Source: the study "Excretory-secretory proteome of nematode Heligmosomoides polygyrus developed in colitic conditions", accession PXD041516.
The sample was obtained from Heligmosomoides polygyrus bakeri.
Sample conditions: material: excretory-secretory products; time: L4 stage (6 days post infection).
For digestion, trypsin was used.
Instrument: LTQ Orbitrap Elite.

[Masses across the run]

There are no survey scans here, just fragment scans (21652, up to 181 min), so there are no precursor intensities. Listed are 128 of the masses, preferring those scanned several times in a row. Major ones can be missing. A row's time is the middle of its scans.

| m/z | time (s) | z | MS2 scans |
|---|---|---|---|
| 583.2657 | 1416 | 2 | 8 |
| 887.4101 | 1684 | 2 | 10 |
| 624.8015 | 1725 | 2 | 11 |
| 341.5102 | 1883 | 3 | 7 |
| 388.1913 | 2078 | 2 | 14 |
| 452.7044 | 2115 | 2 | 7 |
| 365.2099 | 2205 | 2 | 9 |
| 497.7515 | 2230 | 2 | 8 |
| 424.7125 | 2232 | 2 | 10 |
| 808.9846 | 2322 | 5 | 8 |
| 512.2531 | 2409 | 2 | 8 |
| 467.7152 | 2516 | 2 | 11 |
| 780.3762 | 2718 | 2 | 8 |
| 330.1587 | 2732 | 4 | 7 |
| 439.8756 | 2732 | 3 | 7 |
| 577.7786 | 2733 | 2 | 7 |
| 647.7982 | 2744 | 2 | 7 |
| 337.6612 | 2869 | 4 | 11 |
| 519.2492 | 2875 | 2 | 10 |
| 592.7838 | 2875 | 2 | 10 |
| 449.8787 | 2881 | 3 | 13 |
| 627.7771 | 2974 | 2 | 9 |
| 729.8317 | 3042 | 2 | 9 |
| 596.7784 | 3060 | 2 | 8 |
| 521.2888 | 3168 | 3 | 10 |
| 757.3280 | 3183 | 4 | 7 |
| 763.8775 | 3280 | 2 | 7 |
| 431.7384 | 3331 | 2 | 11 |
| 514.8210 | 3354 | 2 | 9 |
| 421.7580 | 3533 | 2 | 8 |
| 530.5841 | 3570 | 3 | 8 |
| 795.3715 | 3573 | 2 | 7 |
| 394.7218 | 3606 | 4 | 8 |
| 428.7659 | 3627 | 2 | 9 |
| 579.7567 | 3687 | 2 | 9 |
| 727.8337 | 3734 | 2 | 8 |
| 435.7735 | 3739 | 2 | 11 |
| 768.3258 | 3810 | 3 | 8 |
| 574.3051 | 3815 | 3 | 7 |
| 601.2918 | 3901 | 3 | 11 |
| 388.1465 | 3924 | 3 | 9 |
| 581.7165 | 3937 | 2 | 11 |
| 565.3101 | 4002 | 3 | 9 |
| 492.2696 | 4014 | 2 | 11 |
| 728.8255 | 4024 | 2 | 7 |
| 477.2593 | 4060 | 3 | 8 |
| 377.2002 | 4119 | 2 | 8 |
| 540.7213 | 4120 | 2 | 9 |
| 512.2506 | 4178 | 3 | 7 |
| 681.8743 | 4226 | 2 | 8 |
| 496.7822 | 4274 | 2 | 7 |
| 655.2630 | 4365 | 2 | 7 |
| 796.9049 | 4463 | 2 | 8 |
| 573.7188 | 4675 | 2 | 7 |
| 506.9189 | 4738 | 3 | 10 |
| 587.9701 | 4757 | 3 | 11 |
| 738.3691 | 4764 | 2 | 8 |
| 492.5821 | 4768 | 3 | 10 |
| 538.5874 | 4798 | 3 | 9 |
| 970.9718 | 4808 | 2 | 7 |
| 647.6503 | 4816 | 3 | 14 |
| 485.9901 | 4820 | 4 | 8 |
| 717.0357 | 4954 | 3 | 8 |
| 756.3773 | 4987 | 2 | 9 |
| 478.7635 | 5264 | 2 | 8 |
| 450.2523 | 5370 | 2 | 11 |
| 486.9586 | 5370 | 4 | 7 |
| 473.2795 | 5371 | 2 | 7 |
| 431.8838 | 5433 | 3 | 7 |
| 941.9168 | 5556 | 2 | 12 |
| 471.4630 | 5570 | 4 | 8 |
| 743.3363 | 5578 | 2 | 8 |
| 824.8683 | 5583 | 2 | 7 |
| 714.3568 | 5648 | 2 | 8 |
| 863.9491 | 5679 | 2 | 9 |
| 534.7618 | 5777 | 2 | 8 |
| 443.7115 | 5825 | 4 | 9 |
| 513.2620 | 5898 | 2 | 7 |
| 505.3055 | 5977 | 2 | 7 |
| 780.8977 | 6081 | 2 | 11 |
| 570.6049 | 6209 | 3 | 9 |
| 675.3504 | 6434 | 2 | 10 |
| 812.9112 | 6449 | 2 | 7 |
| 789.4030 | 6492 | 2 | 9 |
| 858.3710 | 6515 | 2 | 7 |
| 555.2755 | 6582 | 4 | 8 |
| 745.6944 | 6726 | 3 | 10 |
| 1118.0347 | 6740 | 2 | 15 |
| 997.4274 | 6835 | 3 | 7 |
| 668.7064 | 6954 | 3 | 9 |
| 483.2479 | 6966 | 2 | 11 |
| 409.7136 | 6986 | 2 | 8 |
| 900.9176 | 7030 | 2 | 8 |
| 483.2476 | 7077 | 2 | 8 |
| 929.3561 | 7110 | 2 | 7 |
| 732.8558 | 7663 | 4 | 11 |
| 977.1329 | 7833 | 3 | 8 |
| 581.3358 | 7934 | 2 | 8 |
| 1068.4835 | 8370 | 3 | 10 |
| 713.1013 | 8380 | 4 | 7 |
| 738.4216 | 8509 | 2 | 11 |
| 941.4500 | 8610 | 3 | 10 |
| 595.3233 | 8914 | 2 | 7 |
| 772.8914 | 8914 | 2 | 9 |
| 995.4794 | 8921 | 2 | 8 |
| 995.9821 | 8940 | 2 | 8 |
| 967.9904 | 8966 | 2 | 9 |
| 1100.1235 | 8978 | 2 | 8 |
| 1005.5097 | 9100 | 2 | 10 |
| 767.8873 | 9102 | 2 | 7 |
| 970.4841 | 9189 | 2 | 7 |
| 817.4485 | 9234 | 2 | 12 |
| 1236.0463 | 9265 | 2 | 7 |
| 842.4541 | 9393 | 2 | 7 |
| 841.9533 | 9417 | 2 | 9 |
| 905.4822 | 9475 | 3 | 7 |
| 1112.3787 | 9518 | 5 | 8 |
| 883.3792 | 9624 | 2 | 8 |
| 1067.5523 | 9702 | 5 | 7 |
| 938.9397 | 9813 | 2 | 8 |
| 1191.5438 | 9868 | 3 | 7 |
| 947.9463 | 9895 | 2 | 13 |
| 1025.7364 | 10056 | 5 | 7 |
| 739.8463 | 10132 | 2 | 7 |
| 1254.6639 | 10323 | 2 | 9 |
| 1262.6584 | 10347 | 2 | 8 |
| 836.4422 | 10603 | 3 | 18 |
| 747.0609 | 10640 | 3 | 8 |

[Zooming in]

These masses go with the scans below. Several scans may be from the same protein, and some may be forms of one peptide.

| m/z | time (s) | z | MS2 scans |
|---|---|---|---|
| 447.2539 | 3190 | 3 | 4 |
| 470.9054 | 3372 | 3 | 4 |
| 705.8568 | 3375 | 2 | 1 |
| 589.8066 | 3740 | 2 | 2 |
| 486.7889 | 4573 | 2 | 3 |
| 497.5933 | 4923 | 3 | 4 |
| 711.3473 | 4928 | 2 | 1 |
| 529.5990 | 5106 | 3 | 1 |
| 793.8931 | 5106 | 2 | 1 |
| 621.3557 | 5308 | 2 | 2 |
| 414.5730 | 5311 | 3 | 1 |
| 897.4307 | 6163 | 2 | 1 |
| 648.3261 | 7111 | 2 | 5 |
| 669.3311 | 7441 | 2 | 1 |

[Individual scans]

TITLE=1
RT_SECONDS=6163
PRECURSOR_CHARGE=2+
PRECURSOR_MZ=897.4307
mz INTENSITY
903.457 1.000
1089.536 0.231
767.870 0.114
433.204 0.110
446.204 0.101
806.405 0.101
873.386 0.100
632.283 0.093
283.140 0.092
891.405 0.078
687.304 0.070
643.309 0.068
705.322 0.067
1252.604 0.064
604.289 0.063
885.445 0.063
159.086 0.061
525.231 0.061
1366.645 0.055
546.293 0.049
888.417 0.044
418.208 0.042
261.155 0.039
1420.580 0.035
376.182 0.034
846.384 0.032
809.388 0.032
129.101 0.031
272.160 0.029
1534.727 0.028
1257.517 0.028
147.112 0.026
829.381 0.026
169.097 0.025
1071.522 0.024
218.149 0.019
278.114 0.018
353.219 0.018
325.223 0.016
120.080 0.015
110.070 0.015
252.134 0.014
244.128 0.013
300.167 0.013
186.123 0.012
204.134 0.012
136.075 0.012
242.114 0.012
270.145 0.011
Identified fragments: y1 at 147.112, y2 at 204.134, y3 at 261.155, y4 at 376.182, y5 at 433.204, y6 at 546.293, y8 at 806.405, y9 at 903.457, y10 at 1089.536, y11 at 1252.604, y12 at 1366.645, y14 at 1534.727, y14^2 at 767.870, b7 at 705.322, b8 at 891.405, y1-H2O at 129.101, y2-H2O at 186.123, y3-NH3 at 244.128, y15-H2O^2 at 809.388, b3-H2O at 242.114, b6-NH3 at 525.231, b7-H2O at 687.304, b8-H2O at 873.386, precursor-H2O^2 at 888.417, internal PA at 169.097, internal TPA-H2O at 252.134, internal TPA at 270.145, internal NY at 278.114, internal PAN at 283.140, internal PANY at 446.204, internal PANYW at 632.283, internal PPYIGN[+0.9840] at 643.309, Y immonium at 136.075
Potential peptides: {"TGTPANYWPPYIGN[+0.9840]GGK": "99%"}
From: Carboxylic ester hydrolase (ACE-3, F6LW95)

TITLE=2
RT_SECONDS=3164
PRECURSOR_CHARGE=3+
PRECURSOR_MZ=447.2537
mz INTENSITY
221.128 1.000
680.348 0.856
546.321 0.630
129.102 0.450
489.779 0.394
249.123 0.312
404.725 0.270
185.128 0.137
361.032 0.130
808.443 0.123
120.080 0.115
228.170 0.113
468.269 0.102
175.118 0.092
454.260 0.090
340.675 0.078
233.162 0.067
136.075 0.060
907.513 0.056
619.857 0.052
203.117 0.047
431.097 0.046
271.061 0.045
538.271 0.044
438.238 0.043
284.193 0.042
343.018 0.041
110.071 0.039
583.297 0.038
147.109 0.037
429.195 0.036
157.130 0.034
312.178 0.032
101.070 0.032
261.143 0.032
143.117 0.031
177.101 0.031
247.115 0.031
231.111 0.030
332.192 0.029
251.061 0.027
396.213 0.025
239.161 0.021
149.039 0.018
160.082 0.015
Identified fragments: y1 at 175.118, y2 at 312.178, y4 at 468.269, y5 at 583.297, y6 at 680.348, y6^2 at 340.675, y7 at 808.443, y7^2 at 404.725, y8 at 907.513, y8^2 at 454.260, y9^2 at 489.779, y10^2 at 546.321, y11^2 at 619.857, b2 at 249.123, y7-NH3^2 at 396.213, b2-H2O at 231.111, a2 at 221.128, internal IA at 185.128, internal VK at 228.170, H immonium at 110.071, F immonium at 120.080
Potential peptides: {"TFIAVKPDGVHR": "99%"}
From: Nucleoside diphosphate kinase (HPBE_LOCUS6223, A0A183FHH5)

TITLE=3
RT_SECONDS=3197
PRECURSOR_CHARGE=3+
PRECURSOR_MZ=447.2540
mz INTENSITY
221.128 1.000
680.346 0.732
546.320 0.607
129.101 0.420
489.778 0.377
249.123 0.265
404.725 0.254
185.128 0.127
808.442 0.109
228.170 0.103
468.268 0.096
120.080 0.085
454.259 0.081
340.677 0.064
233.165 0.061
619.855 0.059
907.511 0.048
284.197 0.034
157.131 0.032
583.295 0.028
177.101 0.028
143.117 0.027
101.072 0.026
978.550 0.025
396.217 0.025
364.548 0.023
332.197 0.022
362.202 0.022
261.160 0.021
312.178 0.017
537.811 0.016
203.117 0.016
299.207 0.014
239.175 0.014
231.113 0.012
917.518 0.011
Same precursor as scan 2. Recurring here: that scan's y6^2, y7, y7^2, y8, y8^2, y9^2, y10^2 and y11^2.
Identified fragments: y2 at 312.178, y4 at 468.268, y5 at 583.295, y6 at 680.346, y6^2 at 340.677, y7 at 808.442, y7^2 at 404.725, y8 at 907.511, y8^2 at 454.259, y9 at 978.550, y9^2 at 489.778, y10^2 at 546.320, y10^3 at 364.548, y11^2 at 619.855, b2 at 249.123, y10-NH3^2 at 537.811, b2-H2O at 231.113, a2 at 221.128, internal IA at 185.128, internal VK at 228.170, internal FI-CO at 233.165, internal FI at 261.160, internal IAV at 284.197, internal AVK at 299.207, internal FIA at 332.197, F immonium at 120.080
Potential peptides: {"TFIAVKPDGVHR": "99%"}
From: Nucleoside diphosphate kinase (HPBE_LOCUS6223, A0A183FHH5)

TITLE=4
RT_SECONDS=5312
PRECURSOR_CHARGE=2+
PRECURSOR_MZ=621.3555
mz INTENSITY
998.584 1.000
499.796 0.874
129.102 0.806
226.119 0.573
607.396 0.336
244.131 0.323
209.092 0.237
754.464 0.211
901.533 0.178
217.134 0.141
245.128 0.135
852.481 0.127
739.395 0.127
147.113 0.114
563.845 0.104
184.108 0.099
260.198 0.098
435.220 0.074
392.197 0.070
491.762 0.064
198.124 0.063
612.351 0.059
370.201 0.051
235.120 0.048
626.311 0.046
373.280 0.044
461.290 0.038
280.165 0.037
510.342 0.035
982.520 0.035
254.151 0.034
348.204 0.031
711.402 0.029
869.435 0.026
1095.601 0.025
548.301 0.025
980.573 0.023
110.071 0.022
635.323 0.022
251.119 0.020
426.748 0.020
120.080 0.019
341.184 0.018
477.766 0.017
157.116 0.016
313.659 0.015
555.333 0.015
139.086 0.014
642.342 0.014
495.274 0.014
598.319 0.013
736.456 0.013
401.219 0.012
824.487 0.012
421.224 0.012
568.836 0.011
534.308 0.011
Identified fragments: y1 at 147.113, y2 at 260.198, y3 at 373.280, y4 at 510.342, y5 at 607.396, y6 at 754.464, y7 at 901.533, y8 at 998.584, y8^2 at 499.796, y9^2 at 563.845, b2 at 244.131, b3 at 341.184, b5 at 635.323, b7 at 869.435, b7^2 at 435.220, b8 at 982.520, b8^2 at 491.762, b9 at 1095.601, b9^2 at 548.301, y1-H2O at 129.102, y9-NH3^2 at 555.333, b2-H2O at 226.119, precursor-H2O^2 at 612.351, internal PF-CO at 217.134, internal PH at 235.120, internal PF at 245.128, internal PHL at 348.204, internal PFF at 392.197, internal PHLI at 461.290, internal FPHL at 495.274, internal PFFPH at 626.311, internal PFFPHL at 739.395, H immonium at 110.071, F immonium at 120.080
Potential peptides: {"DKPFFPHLIK": "99%"}
From: Nucleoside diphosphate kinase (HPBE_LOCUS6223, A0A183FHH5)

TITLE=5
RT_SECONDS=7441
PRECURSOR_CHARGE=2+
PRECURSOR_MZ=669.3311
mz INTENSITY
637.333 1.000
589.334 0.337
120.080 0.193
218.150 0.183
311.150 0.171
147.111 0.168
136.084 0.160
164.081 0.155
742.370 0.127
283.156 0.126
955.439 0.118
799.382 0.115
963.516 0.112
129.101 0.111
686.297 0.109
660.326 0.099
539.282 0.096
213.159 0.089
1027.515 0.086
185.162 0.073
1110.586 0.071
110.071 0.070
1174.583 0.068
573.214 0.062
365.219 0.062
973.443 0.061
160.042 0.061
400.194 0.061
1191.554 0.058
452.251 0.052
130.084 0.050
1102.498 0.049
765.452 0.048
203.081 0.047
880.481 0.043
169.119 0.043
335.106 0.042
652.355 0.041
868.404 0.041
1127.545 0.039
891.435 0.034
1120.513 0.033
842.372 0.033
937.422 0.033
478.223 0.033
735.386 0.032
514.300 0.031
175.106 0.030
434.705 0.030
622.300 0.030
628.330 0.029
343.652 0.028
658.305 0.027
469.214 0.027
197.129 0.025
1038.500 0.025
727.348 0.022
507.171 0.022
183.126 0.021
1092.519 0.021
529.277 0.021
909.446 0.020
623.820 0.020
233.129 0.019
Identified fragments: y1 at 147.111, y2 at 218.150, y3 at 365.219, y4 at 452.251, y5 at 539.282, y7 at 765.452, y8 at 880.481, y9 at 1027.515, y10 at 1174.583, b1 at 164.081, b2 at 311.150, b4 at 573.214, b5 at 686.297, b5^2 at 343.652, b6 at 799.382, b6^2 at 400.194, b8 at 973.443, b9 at 1120.513, b10 at 1191.554, y1-H2O at 129.101, y9-CH4SO at 963.516, y10-CH4SO at 1110.586, b5-CH4SO at 622.300, b6-CH4SO at 735.386, b7-H2O at 868.404, b7-H2O^2 at 434.705, b8-CH4SO at 909.446, b8-H2O at 955.439, b8-H2O^2 at 478.223, b9-H2O at 1102.498, b10-CH4SO at 1127.545, a2 at 283.156, a5 at 658.305, a9 at 1092.519, precursor-CH4SO^2 at 637.333, precursor-H2O^2 at 660.326, H immonium at 110.071, F immonium at 120.080
Potential peptides: {"[+26.0157]-HFM[+15.9949]DLISSFAK": "70%"}
From: Carboxylic ester hydrolase (ACE-3, F6LW95), if the peptide is right

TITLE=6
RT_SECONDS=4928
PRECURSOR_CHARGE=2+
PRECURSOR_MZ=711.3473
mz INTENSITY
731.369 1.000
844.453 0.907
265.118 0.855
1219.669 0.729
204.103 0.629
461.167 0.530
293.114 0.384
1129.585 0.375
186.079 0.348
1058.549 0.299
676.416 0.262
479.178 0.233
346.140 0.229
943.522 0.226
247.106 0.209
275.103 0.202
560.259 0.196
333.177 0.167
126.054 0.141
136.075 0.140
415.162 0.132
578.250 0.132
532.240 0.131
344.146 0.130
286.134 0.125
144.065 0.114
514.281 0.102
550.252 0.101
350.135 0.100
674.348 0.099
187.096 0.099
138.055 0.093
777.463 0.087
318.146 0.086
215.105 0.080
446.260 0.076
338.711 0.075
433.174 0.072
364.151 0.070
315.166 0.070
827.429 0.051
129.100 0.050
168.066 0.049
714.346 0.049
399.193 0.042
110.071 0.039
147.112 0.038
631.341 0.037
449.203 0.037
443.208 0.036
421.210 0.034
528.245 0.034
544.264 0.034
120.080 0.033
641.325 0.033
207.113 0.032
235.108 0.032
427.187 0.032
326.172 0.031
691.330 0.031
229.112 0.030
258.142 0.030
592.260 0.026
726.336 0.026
Identified fragments: y1 at 147.112, y3 at 333.177, y4 at 446.260, y6 at 674.348, y7 at 731.369, y8 at 844.453, y9 at 943.522, y10 at 1058.549, y11 at 1129.585, b2 at 293.114, b3 at 364.151, b4 at 479.178, b5 at 578.250, b6 at 691.330, y3-H2O at 315.166, y7-NH3 at 714.346, y8-NH3 at 827.429, b2-H2O at 275.103, b3-H2O at 346.140, b4-H2O at 461.167, a2 at 265.118, a5 at 550.252, internal YA-CO at 207.113, internal DV at 215.105, internal YA at 235.108, internal YAD at 350.135, internal YADV at 449.203, Y immonium at 136.075
Potential peptides: {"EYADVLGNNLEGK": "99%"}
From: Carboxylic ester hydrolase (ACE-3, F6LW95)

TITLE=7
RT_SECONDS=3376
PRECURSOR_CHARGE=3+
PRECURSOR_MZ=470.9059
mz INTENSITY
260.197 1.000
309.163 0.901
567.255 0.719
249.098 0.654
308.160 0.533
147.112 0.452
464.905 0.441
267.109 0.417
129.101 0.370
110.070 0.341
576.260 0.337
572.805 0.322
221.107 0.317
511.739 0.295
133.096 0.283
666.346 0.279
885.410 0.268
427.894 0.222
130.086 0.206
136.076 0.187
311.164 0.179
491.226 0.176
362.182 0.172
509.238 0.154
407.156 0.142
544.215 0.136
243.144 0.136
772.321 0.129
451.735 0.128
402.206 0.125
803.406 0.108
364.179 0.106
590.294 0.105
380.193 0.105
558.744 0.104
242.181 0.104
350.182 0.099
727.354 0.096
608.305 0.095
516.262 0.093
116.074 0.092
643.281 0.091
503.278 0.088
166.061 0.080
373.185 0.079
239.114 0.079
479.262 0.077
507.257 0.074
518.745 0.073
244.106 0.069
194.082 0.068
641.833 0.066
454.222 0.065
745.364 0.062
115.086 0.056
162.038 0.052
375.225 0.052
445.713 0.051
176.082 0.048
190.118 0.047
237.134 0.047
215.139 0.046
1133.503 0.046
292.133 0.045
Identified fragments: y1 at 147.112, y2 at 260.197, y3 at 375.225, y4 at 503.278, y5 at 666.346, y6 at 803.406, y6^2 at 402.206, y8^2 at 516.262, y9^2 at 572.805, y10^3 at 427.894, b2 at 267.109, b3 at 380.193, b4 at 509.238, b5 at 608.305, b6 at 745.364, b6^2 at 373.185, b8^2 at 518.745, b9^2 at 576.260, y1-H2O at 129.101, y1-NH3 at 130.086, y8-H2O^2 at 507.257, b2-H2O at 249.098, b3-H2O at 362.182, b4-H2O at 491.226, b5-H2O at 590.294, b6-H2O at 727.354, b6-H2O^2 at 364.179, b7-H2O^2 at 445.713, b9-H2O at 1133.503, b9-H2O^2 at 567.255, a2 at 239.114, precursor-H2O^3 at 464.905, internal VH at 237.134, internal YQD at 407.156, internal HLEV at 479.262, internal HYQD at 544.215, H immonium at 110.070, Y immonium at 136.076
Potential peptides: {"EHLEVHYQDLK": "99%"}
From: Nucleoside diphosphate kinase (HPBE_LOCUS6223, A0A183FHH5)

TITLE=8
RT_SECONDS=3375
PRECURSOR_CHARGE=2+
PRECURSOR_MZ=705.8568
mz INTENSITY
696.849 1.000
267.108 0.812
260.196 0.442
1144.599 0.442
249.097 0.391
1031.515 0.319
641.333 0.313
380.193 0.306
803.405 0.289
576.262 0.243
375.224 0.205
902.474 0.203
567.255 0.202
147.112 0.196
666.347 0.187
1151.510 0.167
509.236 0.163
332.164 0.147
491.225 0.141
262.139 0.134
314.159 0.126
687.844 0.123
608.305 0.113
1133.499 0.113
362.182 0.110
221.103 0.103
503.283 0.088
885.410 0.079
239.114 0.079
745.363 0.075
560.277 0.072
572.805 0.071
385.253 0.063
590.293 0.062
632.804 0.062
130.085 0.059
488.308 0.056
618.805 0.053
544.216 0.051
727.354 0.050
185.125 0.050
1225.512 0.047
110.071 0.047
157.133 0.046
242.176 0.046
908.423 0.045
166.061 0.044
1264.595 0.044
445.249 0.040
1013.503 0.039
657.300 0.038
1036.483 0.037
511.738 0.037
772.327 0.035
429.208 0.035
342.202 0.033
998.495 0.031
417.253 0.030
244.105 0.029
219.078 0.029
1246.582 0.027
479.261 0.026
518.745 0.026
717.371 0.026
The same neutral mass as scan 7, at another charge and at about the same time. Shared peaks include scan 7's b9^2, y1, y2, y3, y4, y5, y6 and y9^2.
Identified fragments: y1 at 147.112, y2 at 260.196, y3 at 375.224, y4 at 503.283, y5 at 666.347, y6 at 803.405, y7 at 902.474, y8 at 1031.515, y9 at 1144.599, y9^2 at 572.805, y10^2 at 641.333, b2 at 267.108, b3 at 380.193, b4 at 509.236, b5 at 608.305, b6 at 745.363, b7 at 908.423, b8 at 1036.483, b8^2 at 518.745, b9 at 1151.510, b9^2 at 576.262, b10 at 1264.595, b10^2 at 632.804, y1-NH3 at 130.085, y8-H2O at 1013.503, b2-H2O at 249.097, b3-H2O at 362.182, b4-H2O at 491.225, b5-H2O at 590.293, b6-H2O at 727.354, b9-H2O at 1133.499, b9-H2O^2 at 567.255, b10-H2O at 1246.582, a2 at 239.114, a6 at 717.371, precursor-H2O^2 at 696.849, internal LEV at 342.202, internal HLEV at 479.261, internal HYQD at 544.216, H immonium at 110.071
Potential peptides: {"EHLEVHYQDLK": "99%"}
From: Nucleoside diphosphate kinase (HPBE_LOCUS6223, A0A183FHH5)

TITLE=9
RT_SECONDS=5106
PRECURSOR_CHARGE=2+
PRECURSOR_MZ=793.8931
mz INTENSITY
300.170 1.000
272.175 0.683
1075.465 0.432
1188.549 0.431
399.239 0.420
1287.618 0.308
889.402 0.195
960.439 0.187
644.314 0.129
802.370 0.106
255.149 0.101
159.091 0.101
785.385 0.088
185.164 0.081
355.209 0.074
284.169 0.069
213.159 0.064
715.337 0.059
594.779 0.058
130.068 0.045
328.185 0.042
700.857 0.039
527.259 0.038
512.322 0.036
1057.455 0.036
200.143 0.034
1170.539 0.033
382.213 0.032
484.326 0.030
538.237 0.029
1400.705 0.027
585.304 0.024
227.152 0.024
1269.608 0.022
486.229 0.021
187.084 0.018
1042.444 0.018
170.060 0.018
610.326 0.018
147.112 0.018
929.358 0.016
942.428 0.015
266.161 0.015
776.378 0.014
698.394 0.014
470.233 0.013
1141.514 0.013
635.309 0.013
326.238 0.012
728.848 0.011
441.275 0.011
Identified fragments: y1 at 147.112, y2 at 284.169, y3 at 355.209, y4 at 470.233, y5 at 527.259, y7 at 715.337, y8 at 802.370, y9 at 889.402, y10 at 960.439, y11 at 1075.465, y11^2 at 538.237, y12 at 1188.549, y12^2 at 594.779, y13 at 1287.618, y13^2 at 644.314, y14 at 1400.705, y14^2 at 700.857, b2 at 300.170, b3 at 399.239, b4 at 512.322, b6 at 698.394, y2-H2O at 266.161, y10-H2O at 942.428, y11-H2O at 1057.455, y12-H2O at 1170.539, y13-H2O at 1269.608, y13-H2O^2 at 635.309, a2 at 272.175, a4 at 484.326, precursor-NH3^2 at 785.385, internal LV-CO at 185.164, internal LV at 213.159, internal VID at 328.185, W immonium at 159.091
Potential peptides: {"WLVIDASSSTGDAHK": "99%"}
From: Carboxylic ester hydrolase (ACE-3, F6LW95)

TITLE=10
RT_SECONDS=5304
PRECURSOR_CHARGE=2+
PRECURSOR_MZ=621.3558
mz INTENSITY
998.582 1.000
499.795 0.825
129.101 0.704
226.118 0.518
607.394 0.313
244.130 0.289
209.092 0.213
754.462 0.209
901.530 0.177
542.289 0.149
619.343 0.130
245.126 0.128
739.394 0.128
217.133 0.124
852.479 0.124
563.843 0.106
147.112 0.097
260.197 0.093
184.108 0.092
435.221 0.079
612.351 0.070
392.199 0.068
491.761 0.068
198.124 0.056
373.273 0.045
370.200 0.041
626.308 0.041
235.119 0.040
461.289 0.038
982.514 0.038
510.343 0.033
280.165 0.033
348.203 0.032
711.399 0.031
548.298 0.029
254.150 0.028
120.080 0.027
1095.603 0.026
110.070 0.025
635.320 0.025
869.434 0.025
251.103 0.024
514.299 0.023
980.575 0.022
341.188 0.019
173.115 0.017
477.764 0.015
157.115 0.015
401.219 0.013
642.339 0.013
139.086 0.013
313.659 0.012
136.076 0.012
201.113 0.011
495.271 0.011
The same precursor as scan 4 and at about the same time. The peaks in common include that scan's y2, y4, y5, y6, y7, y8, y8^2 and y9^2.
Identified fragments: y1 at 147.112, y2 at 260.197, y4 at 510.343, y5 at 607.394, y6 at 754.462, y7 at 901.530, y8 at 998.582, y8^2 at 499.795, y9^2 at 563.843, b2 at 244.130, b5 at 635.320, b7 at 869.434, b7^2 at 435.221, b8 at 982.514, b8^2 at 491.761, b9 at 1095.603, b9^2 at 548.298, y1-H2O at 129.101, b2-H2O at 226.118, precursor-H2O^2 at 612.351, internal PH at 235.119, internal PHL at 348.203, internal PFF at 392.199, internal PHLI at 461.289, internal FPHL at 495.271, internal PFFPH at 626.308, internal PFFPHL at 739.394, H immonium at 110.070, F immonium at 120.080
Potential peptides: {"DKPFFPHLIK": "99%"}
From: Nucleoside diphosphate kinase (HPBE_LOCUS6223, A0A183FHH5)

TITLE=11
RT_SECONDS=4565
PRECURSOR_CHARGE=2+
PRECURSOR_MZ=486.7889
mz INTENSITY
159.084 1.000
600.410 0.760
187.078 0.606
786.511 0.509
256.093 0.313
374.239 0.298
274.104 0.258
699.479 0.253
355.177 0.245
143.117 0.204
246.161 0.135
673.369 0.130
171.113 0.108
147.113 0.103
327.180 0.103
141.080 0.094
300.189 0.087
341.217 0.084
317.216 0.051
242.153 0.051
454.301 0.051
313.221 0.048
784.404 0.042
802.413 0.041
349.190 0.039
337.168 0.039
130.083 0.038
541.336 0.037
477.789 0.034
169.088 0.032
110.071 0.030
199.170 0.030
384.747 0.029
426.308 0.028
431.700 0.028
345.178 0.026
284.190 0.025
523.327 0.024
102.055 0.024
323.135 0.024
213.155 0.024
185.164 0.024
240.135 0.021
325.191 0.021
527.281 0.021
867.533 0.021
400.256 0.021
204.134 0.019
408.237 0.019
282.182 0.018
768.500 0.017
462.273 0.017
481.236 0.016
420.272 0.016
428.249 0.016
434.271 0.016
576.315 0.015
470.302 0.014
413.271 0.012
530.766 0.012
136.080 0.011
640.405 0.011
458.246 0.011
Identified fragments: y1 at 147.113, y3 at 317.216, y4 at 374.239, y6 at 600.410, y7 at 699.479, y8 at 786.511, b3 at 274.104, y3-NH3 at 300.189, y5-NH3 at 470.302, y8-H2O at 768.500, y9-H2O^2 at 420.272, b3-H2O at 256.093, precursor-H2O^2 at 477.789, internal IG-CO at 143.117, internal IG at 171.113, internal IGAV at 341.217
Potential peptides: {"DASVIIGAVK": "90%"}
From: Carboxylic ester hydrolase (ACE-3, F6LW95)

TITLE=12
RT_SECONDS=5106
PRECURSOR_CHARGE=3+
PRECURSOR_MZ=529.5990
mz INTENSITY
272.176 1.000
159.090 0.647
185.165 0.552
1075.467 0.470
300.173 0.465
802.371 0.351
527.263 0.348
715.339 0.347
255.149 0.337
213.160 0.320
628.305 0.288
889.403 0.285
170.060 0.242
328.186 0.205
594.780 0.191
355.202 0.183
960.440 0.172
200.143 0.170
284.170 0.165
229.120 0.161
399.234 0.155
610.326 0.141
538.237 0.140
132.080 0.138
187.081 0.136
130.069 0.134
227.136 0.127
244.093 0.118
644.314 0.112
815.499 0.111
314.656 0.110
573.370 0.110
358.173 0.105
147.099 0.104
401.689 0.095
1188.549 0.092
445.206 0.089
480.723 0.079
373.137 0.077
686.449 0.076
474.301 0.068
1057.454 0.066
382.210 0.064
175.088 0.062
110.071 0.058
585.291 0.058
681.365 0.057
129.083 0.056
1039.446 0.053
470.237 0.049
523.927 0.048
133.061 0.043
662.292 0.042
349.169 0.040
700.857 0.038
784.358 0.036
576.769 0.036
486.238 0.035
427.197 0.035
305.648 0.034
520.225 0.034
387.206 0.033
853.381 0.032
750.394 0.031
Same neutral mass as scan 9, at another charge and at about the same time. Recurring here: that scan's y9, y10, y11, y11^2, y12, y12^2, y13^2 and y14^2.
Identified fragments: y2 at 284.170, y4 at 470.237, y5 at 527.263, y6 at 628.305, y6^2 at 314.656, y7 at 715.339, y7^2 at 358.173, y8 at 802.371, y8^2 at 401.689, y9 at 889.403, y9^2 at 445.206, y10 at 960.440, y10^2 at 480.723, y11 at 1075.467, y11^2 at 538.237, y12 at 1188.549, y12^2 at 594.780, y13^2 at 644.314, y14^2 at 700.857, b2 at 300.173, y6-H2O^2 at 305.648, y7-H2O^2 at 349.169, y8-H2O at 784.358, y11-H2O at 1057.454, a2 at 272.176, precursor-NH3^3 at 523.927, internal LV-CO at 185.165, internal LV at 213.160, internal ID at 229.120, internal GDA at 244.093, internal VID at 328.186, H immonium at 110.071, W immonium at 159.090
Potential peptides: {"WLVIDASSSTGDAHK": "99%"}
From: Carboxylic ester hydrolase (ACE-3, F6LW95)

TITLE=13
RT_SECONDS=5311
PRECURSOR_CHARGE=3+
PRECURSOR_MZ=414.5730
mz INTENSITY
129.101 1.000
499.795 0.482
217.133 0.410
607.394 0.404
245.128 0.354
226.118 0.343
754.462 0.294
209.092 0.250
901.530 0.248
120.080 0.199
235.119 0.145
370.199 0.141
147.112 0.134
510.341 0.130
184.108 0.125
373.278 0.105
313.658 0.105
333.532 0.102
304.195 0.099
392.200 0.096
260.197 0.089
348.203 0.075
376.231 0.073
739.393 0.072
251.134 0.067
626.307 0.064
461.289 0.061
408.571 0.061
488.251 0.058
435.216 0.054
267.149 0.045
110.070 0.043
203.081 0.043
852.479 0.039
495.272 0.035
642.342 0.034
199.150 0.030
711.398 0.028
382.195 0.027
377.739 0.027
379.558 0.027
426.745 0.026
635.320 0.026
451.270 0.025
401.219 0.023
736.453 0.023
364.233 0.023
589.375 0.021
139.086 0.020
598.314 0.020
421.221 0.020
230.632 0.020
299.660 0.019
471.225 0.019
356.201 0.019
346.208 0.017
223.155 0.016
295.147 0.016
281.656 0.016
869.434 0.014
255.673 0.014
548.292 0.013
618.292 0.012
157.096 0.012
Same neutral mass as scan 10, in a different charge state and at about the same time. Recurring here: scan 10's b7^2, y1, y2, y4, y5, y6, y7 and y8^2.
Identified fragments: y1 at 147.112, y2 at 260.197, y3 at 373.278, y4 at 510.341, y4^2 at 255.673, y5 at 607.394, y6 at 754.462, y6^2 at 377.739, y7 at 901.530, y7^2 at 451.270, y8^2 at 499.795, y8^3 at 333.532, y9^3 at 376.231, b4 at 488.251, b5 at 635.320, b7 at 869.434, b7^2 at 435.216, y1-H2O at 129.101, b2-H2O at 226.118, b4-NH3 at 471.225, b5-NH3 at 618.292, precursor-H2O^3 at 408.571, internal PF-CO at 217.133, internal PH at 235.119, internal PF at 245.128, internal PHL at 348.203, internal HLI at 364.233, internal PFF at 392.200, internal PHLI at 461.289, internal FPHL at 495.272, internal PFFPH at 626.307, internal PFFPHL at 739.393, H immonium at 110.070, F immonium at 120.080
Potential peptides: {"DKPFFPHLIK": "99%"}
From: Nucleoside diphosphate kinase (HPBE_LOCUS6223, A0A183FHH5)

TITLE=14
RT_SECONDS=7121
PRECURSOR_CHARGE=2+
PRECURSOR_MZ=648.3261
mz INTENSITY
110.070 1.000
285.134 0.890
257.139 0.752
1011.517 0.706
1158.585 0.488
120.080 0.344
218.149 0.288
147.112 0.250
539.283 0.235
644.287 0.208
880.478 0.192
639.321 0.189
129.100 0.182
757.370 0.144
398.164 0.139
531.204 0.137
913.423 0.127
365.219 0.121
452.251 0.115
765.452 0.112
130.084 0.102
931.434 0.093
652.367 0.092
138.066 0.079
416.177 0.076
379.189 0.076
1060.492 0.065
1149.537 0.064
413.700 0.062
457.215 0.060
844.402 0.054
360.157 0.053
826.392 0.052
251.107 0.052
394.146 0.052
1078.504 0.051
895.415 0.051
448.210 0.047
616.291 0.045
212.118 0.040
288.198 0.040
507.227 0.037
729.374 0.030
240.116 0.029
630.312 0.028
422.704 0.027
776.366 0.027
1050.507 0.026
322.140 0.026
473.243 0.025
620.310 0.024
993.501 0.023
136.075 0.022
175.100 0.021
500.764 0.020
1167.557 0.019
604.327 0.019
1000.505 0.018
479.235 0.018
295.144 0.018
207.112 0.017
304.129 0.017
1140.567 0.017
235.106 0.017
Identified fragments: y1 at 147.112, y2 at 218.149, y3 at 365.219, y4 at 452.251, y5 at 539.283, y6 at 652.367, y7 at 765.452, y8 at 880.478, y9 at 1011.517, y10 at 1158.585, b2 at 285.134, b3 at 416.177, b4 at 531.204, b5 at 644.287, b6 at 757.370, b6^2 at 379.189, b7 at 844.402, b7^2 at 422.704, b8 at 931.434, b9 at 1078.504, b10 at 1149.537, y1-NH3 at 130.084, y9-H2O at 993.501, y10-H2O at 1140.567, b3-H2O at 398.164, b7-H2O at 826.392, b7-H2O^2 at 413.700, b8-H2O at 913.423, b8-H2O^2 at 457.215, b9-H2O at 1060.492, a2 at 257.139, a5 at 616.291, a6 at 729.374, a9 at 1050.507, precursor-H2O^2 at 639.321, internal SF-CO at 207.112, internal SF at 235.106, internal SSF-H2O at 304.129, internal SSF at 322.140, internal MDL at 360.157, internal FMD at 394.146, internal MDLI at 473.243, internal FMDL at 507.227, H immonium at 110.070, F immonium at 120.080
Potential peptides: {"HFMDLISSFAK": "99%"}
From: Carboxylic ester hydrolase (ACE-3, F6LW95)

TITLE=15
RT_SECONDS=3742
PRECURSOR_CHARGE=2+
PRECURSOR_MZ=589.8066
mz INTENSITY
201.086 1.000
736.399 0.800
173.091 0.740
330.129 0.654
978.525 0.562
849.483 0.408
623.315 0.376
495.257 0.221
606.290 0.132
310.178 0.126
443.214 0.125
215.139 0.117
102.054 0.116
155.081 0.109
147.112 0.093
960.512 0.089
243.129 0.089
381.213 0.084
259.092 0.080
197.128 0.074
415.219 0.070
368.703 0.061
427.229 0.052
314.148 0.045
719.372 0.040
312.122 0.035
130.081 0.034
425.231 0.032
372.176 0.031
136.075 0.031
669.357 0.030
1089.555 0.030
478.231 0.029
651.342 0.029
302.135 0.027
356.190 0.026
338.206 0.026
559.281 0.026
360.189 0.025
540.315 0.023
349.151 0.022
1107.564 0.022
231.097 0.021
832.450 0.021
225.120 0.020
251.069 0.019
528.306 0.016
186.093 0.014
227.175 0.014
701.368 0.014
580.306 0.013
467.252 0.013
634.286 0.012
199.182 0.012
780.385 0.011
Identified fragments: y1 at 147.112, y2 at 310.178, y3 at 381.213, y4 at 495.257, y5 at 623.315, y6 at 736.399, y6^2 at 368.703, y7 at 849.483, y8 at 978.525, y9 at 1107.564, b2 at 201.086, b3 at 330.129, b4 at 443.214, y4-NH3 at 478.231, y5-NH3 at 606.290, y6-NH3 at 719.372, y6-NH3^2 at 360.189, y7-NH3 at 832.450, y8-H2O at 960.512, y9-H2O at 1089.555, b3-H2O at 312.122, b7-H2O at 780.385, a2 at 173.091, a3 at 302.135, a4 at 415.219, internal IL-CO at 199.182, internal IL at 227.175, internal EE-CO at 231.097, internal EE at 259.092, internal QNA at 314.148, internal NAY at 349.151, internal LQN at 356.190, internal EEI at 372.176, internal LQNA at 427.229, E immonium at 102.054, Y immonium at 136.075
Potential peptides: {"AEEILQNAYK": "99%"}
From: Carboxylic ester hydrolase (ACE-3, F6LW95)

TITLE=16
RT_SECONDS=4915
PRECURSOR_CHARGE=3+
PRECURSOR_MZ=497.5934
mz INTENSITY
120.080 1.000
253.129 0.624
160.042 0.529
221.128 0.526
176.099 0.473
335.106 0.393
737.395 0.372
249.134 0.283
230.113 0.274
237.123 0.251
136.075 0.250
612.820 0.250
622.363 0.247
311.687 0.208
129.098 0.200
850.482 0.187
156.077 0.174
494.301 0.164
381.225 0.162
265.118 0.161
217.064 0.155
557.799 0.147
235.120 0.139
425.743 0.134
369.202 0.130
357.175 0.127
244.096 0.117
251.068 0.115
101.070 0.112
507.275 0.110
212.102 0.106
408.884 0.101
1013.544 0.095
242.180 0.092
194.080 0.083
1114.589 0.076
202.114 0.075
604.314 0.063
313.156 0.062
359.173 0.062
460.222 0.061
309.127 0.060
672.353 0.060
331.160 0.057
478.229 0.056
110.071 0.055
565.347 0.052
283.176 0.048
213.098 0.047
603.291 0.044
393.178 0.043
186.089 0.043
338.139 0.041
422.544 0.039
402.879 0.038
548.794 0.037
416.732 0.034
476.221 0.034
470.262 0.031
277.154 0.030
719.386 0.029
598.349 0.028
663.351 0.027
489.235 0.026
Identified fragments: none made
Potential peptides: no peptide assigned

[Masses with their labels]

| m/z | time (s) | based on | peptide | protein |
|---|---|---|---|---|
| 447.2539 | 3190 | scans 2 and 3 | TFIAVKPDGVHR | Nucleoside diphosphate kinase (A0A183FHH5) |
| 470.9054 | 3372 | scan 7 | EHLEVHYQDLK | Nucleoside diphosphate kinase (A0A183FHH5) |
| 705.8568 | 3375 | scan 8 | EHLEVHYQDLK | Nucleoside diphosphate kinase (A0A183FHH5) |
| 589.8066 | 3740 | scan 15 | AEEILQNAYK | ACE-3 |
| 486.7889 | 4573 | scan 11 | DASVIIGAVK | ACE-3 |
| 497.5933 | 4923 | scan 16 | no label | - |
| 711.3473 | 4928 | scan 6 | EYADVLGNNLEGK | ACE-3 |
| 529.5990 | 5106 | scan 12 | WLVIDASSSTGDAHK | ACE-3 |
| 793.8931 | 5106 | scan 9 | WLVIDASSSTGDAHK | ACE-3 |
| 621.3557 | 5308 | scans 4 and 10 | DKPFFPHLIK | Nucleoside diphosphate kinase (A0A183FHH5) |
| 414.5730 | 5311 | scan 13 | DKPFFPHLIK | Nucleoside diphosphate kinase (A0A183FHH5) |
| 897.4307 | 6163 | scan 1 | TGTPANYWPPYIGN[+0.9840]GGK | ACE-3 |
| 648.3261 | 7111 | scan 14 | HFMDLISSFAK | ACE-3 |
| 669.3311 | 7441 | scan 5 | [+26.0157]-HFM[+15.9949]DLISSFAK (uncertain) | ACE-3, if the peptide is right |

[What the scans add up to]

- Scans 1, 6, 9, 11, 12, 14 and 15: 6 peptides of Carboxylic ester hydrolase (ACE-3, F6LW95). These scans cover residues 338-347, 402-411, 442-454 and 509-551 of its 580 residues. Scan 5 may belong here too.
- Scans 2, 3, 4, 7, 8, 10 and 13: 3 peptides of Nucleoside diphosphate kinase (HPBE_LOCUS6223, A0A183FHH5). These scans cover residues 36-47 and 75-95 of its 182 residues.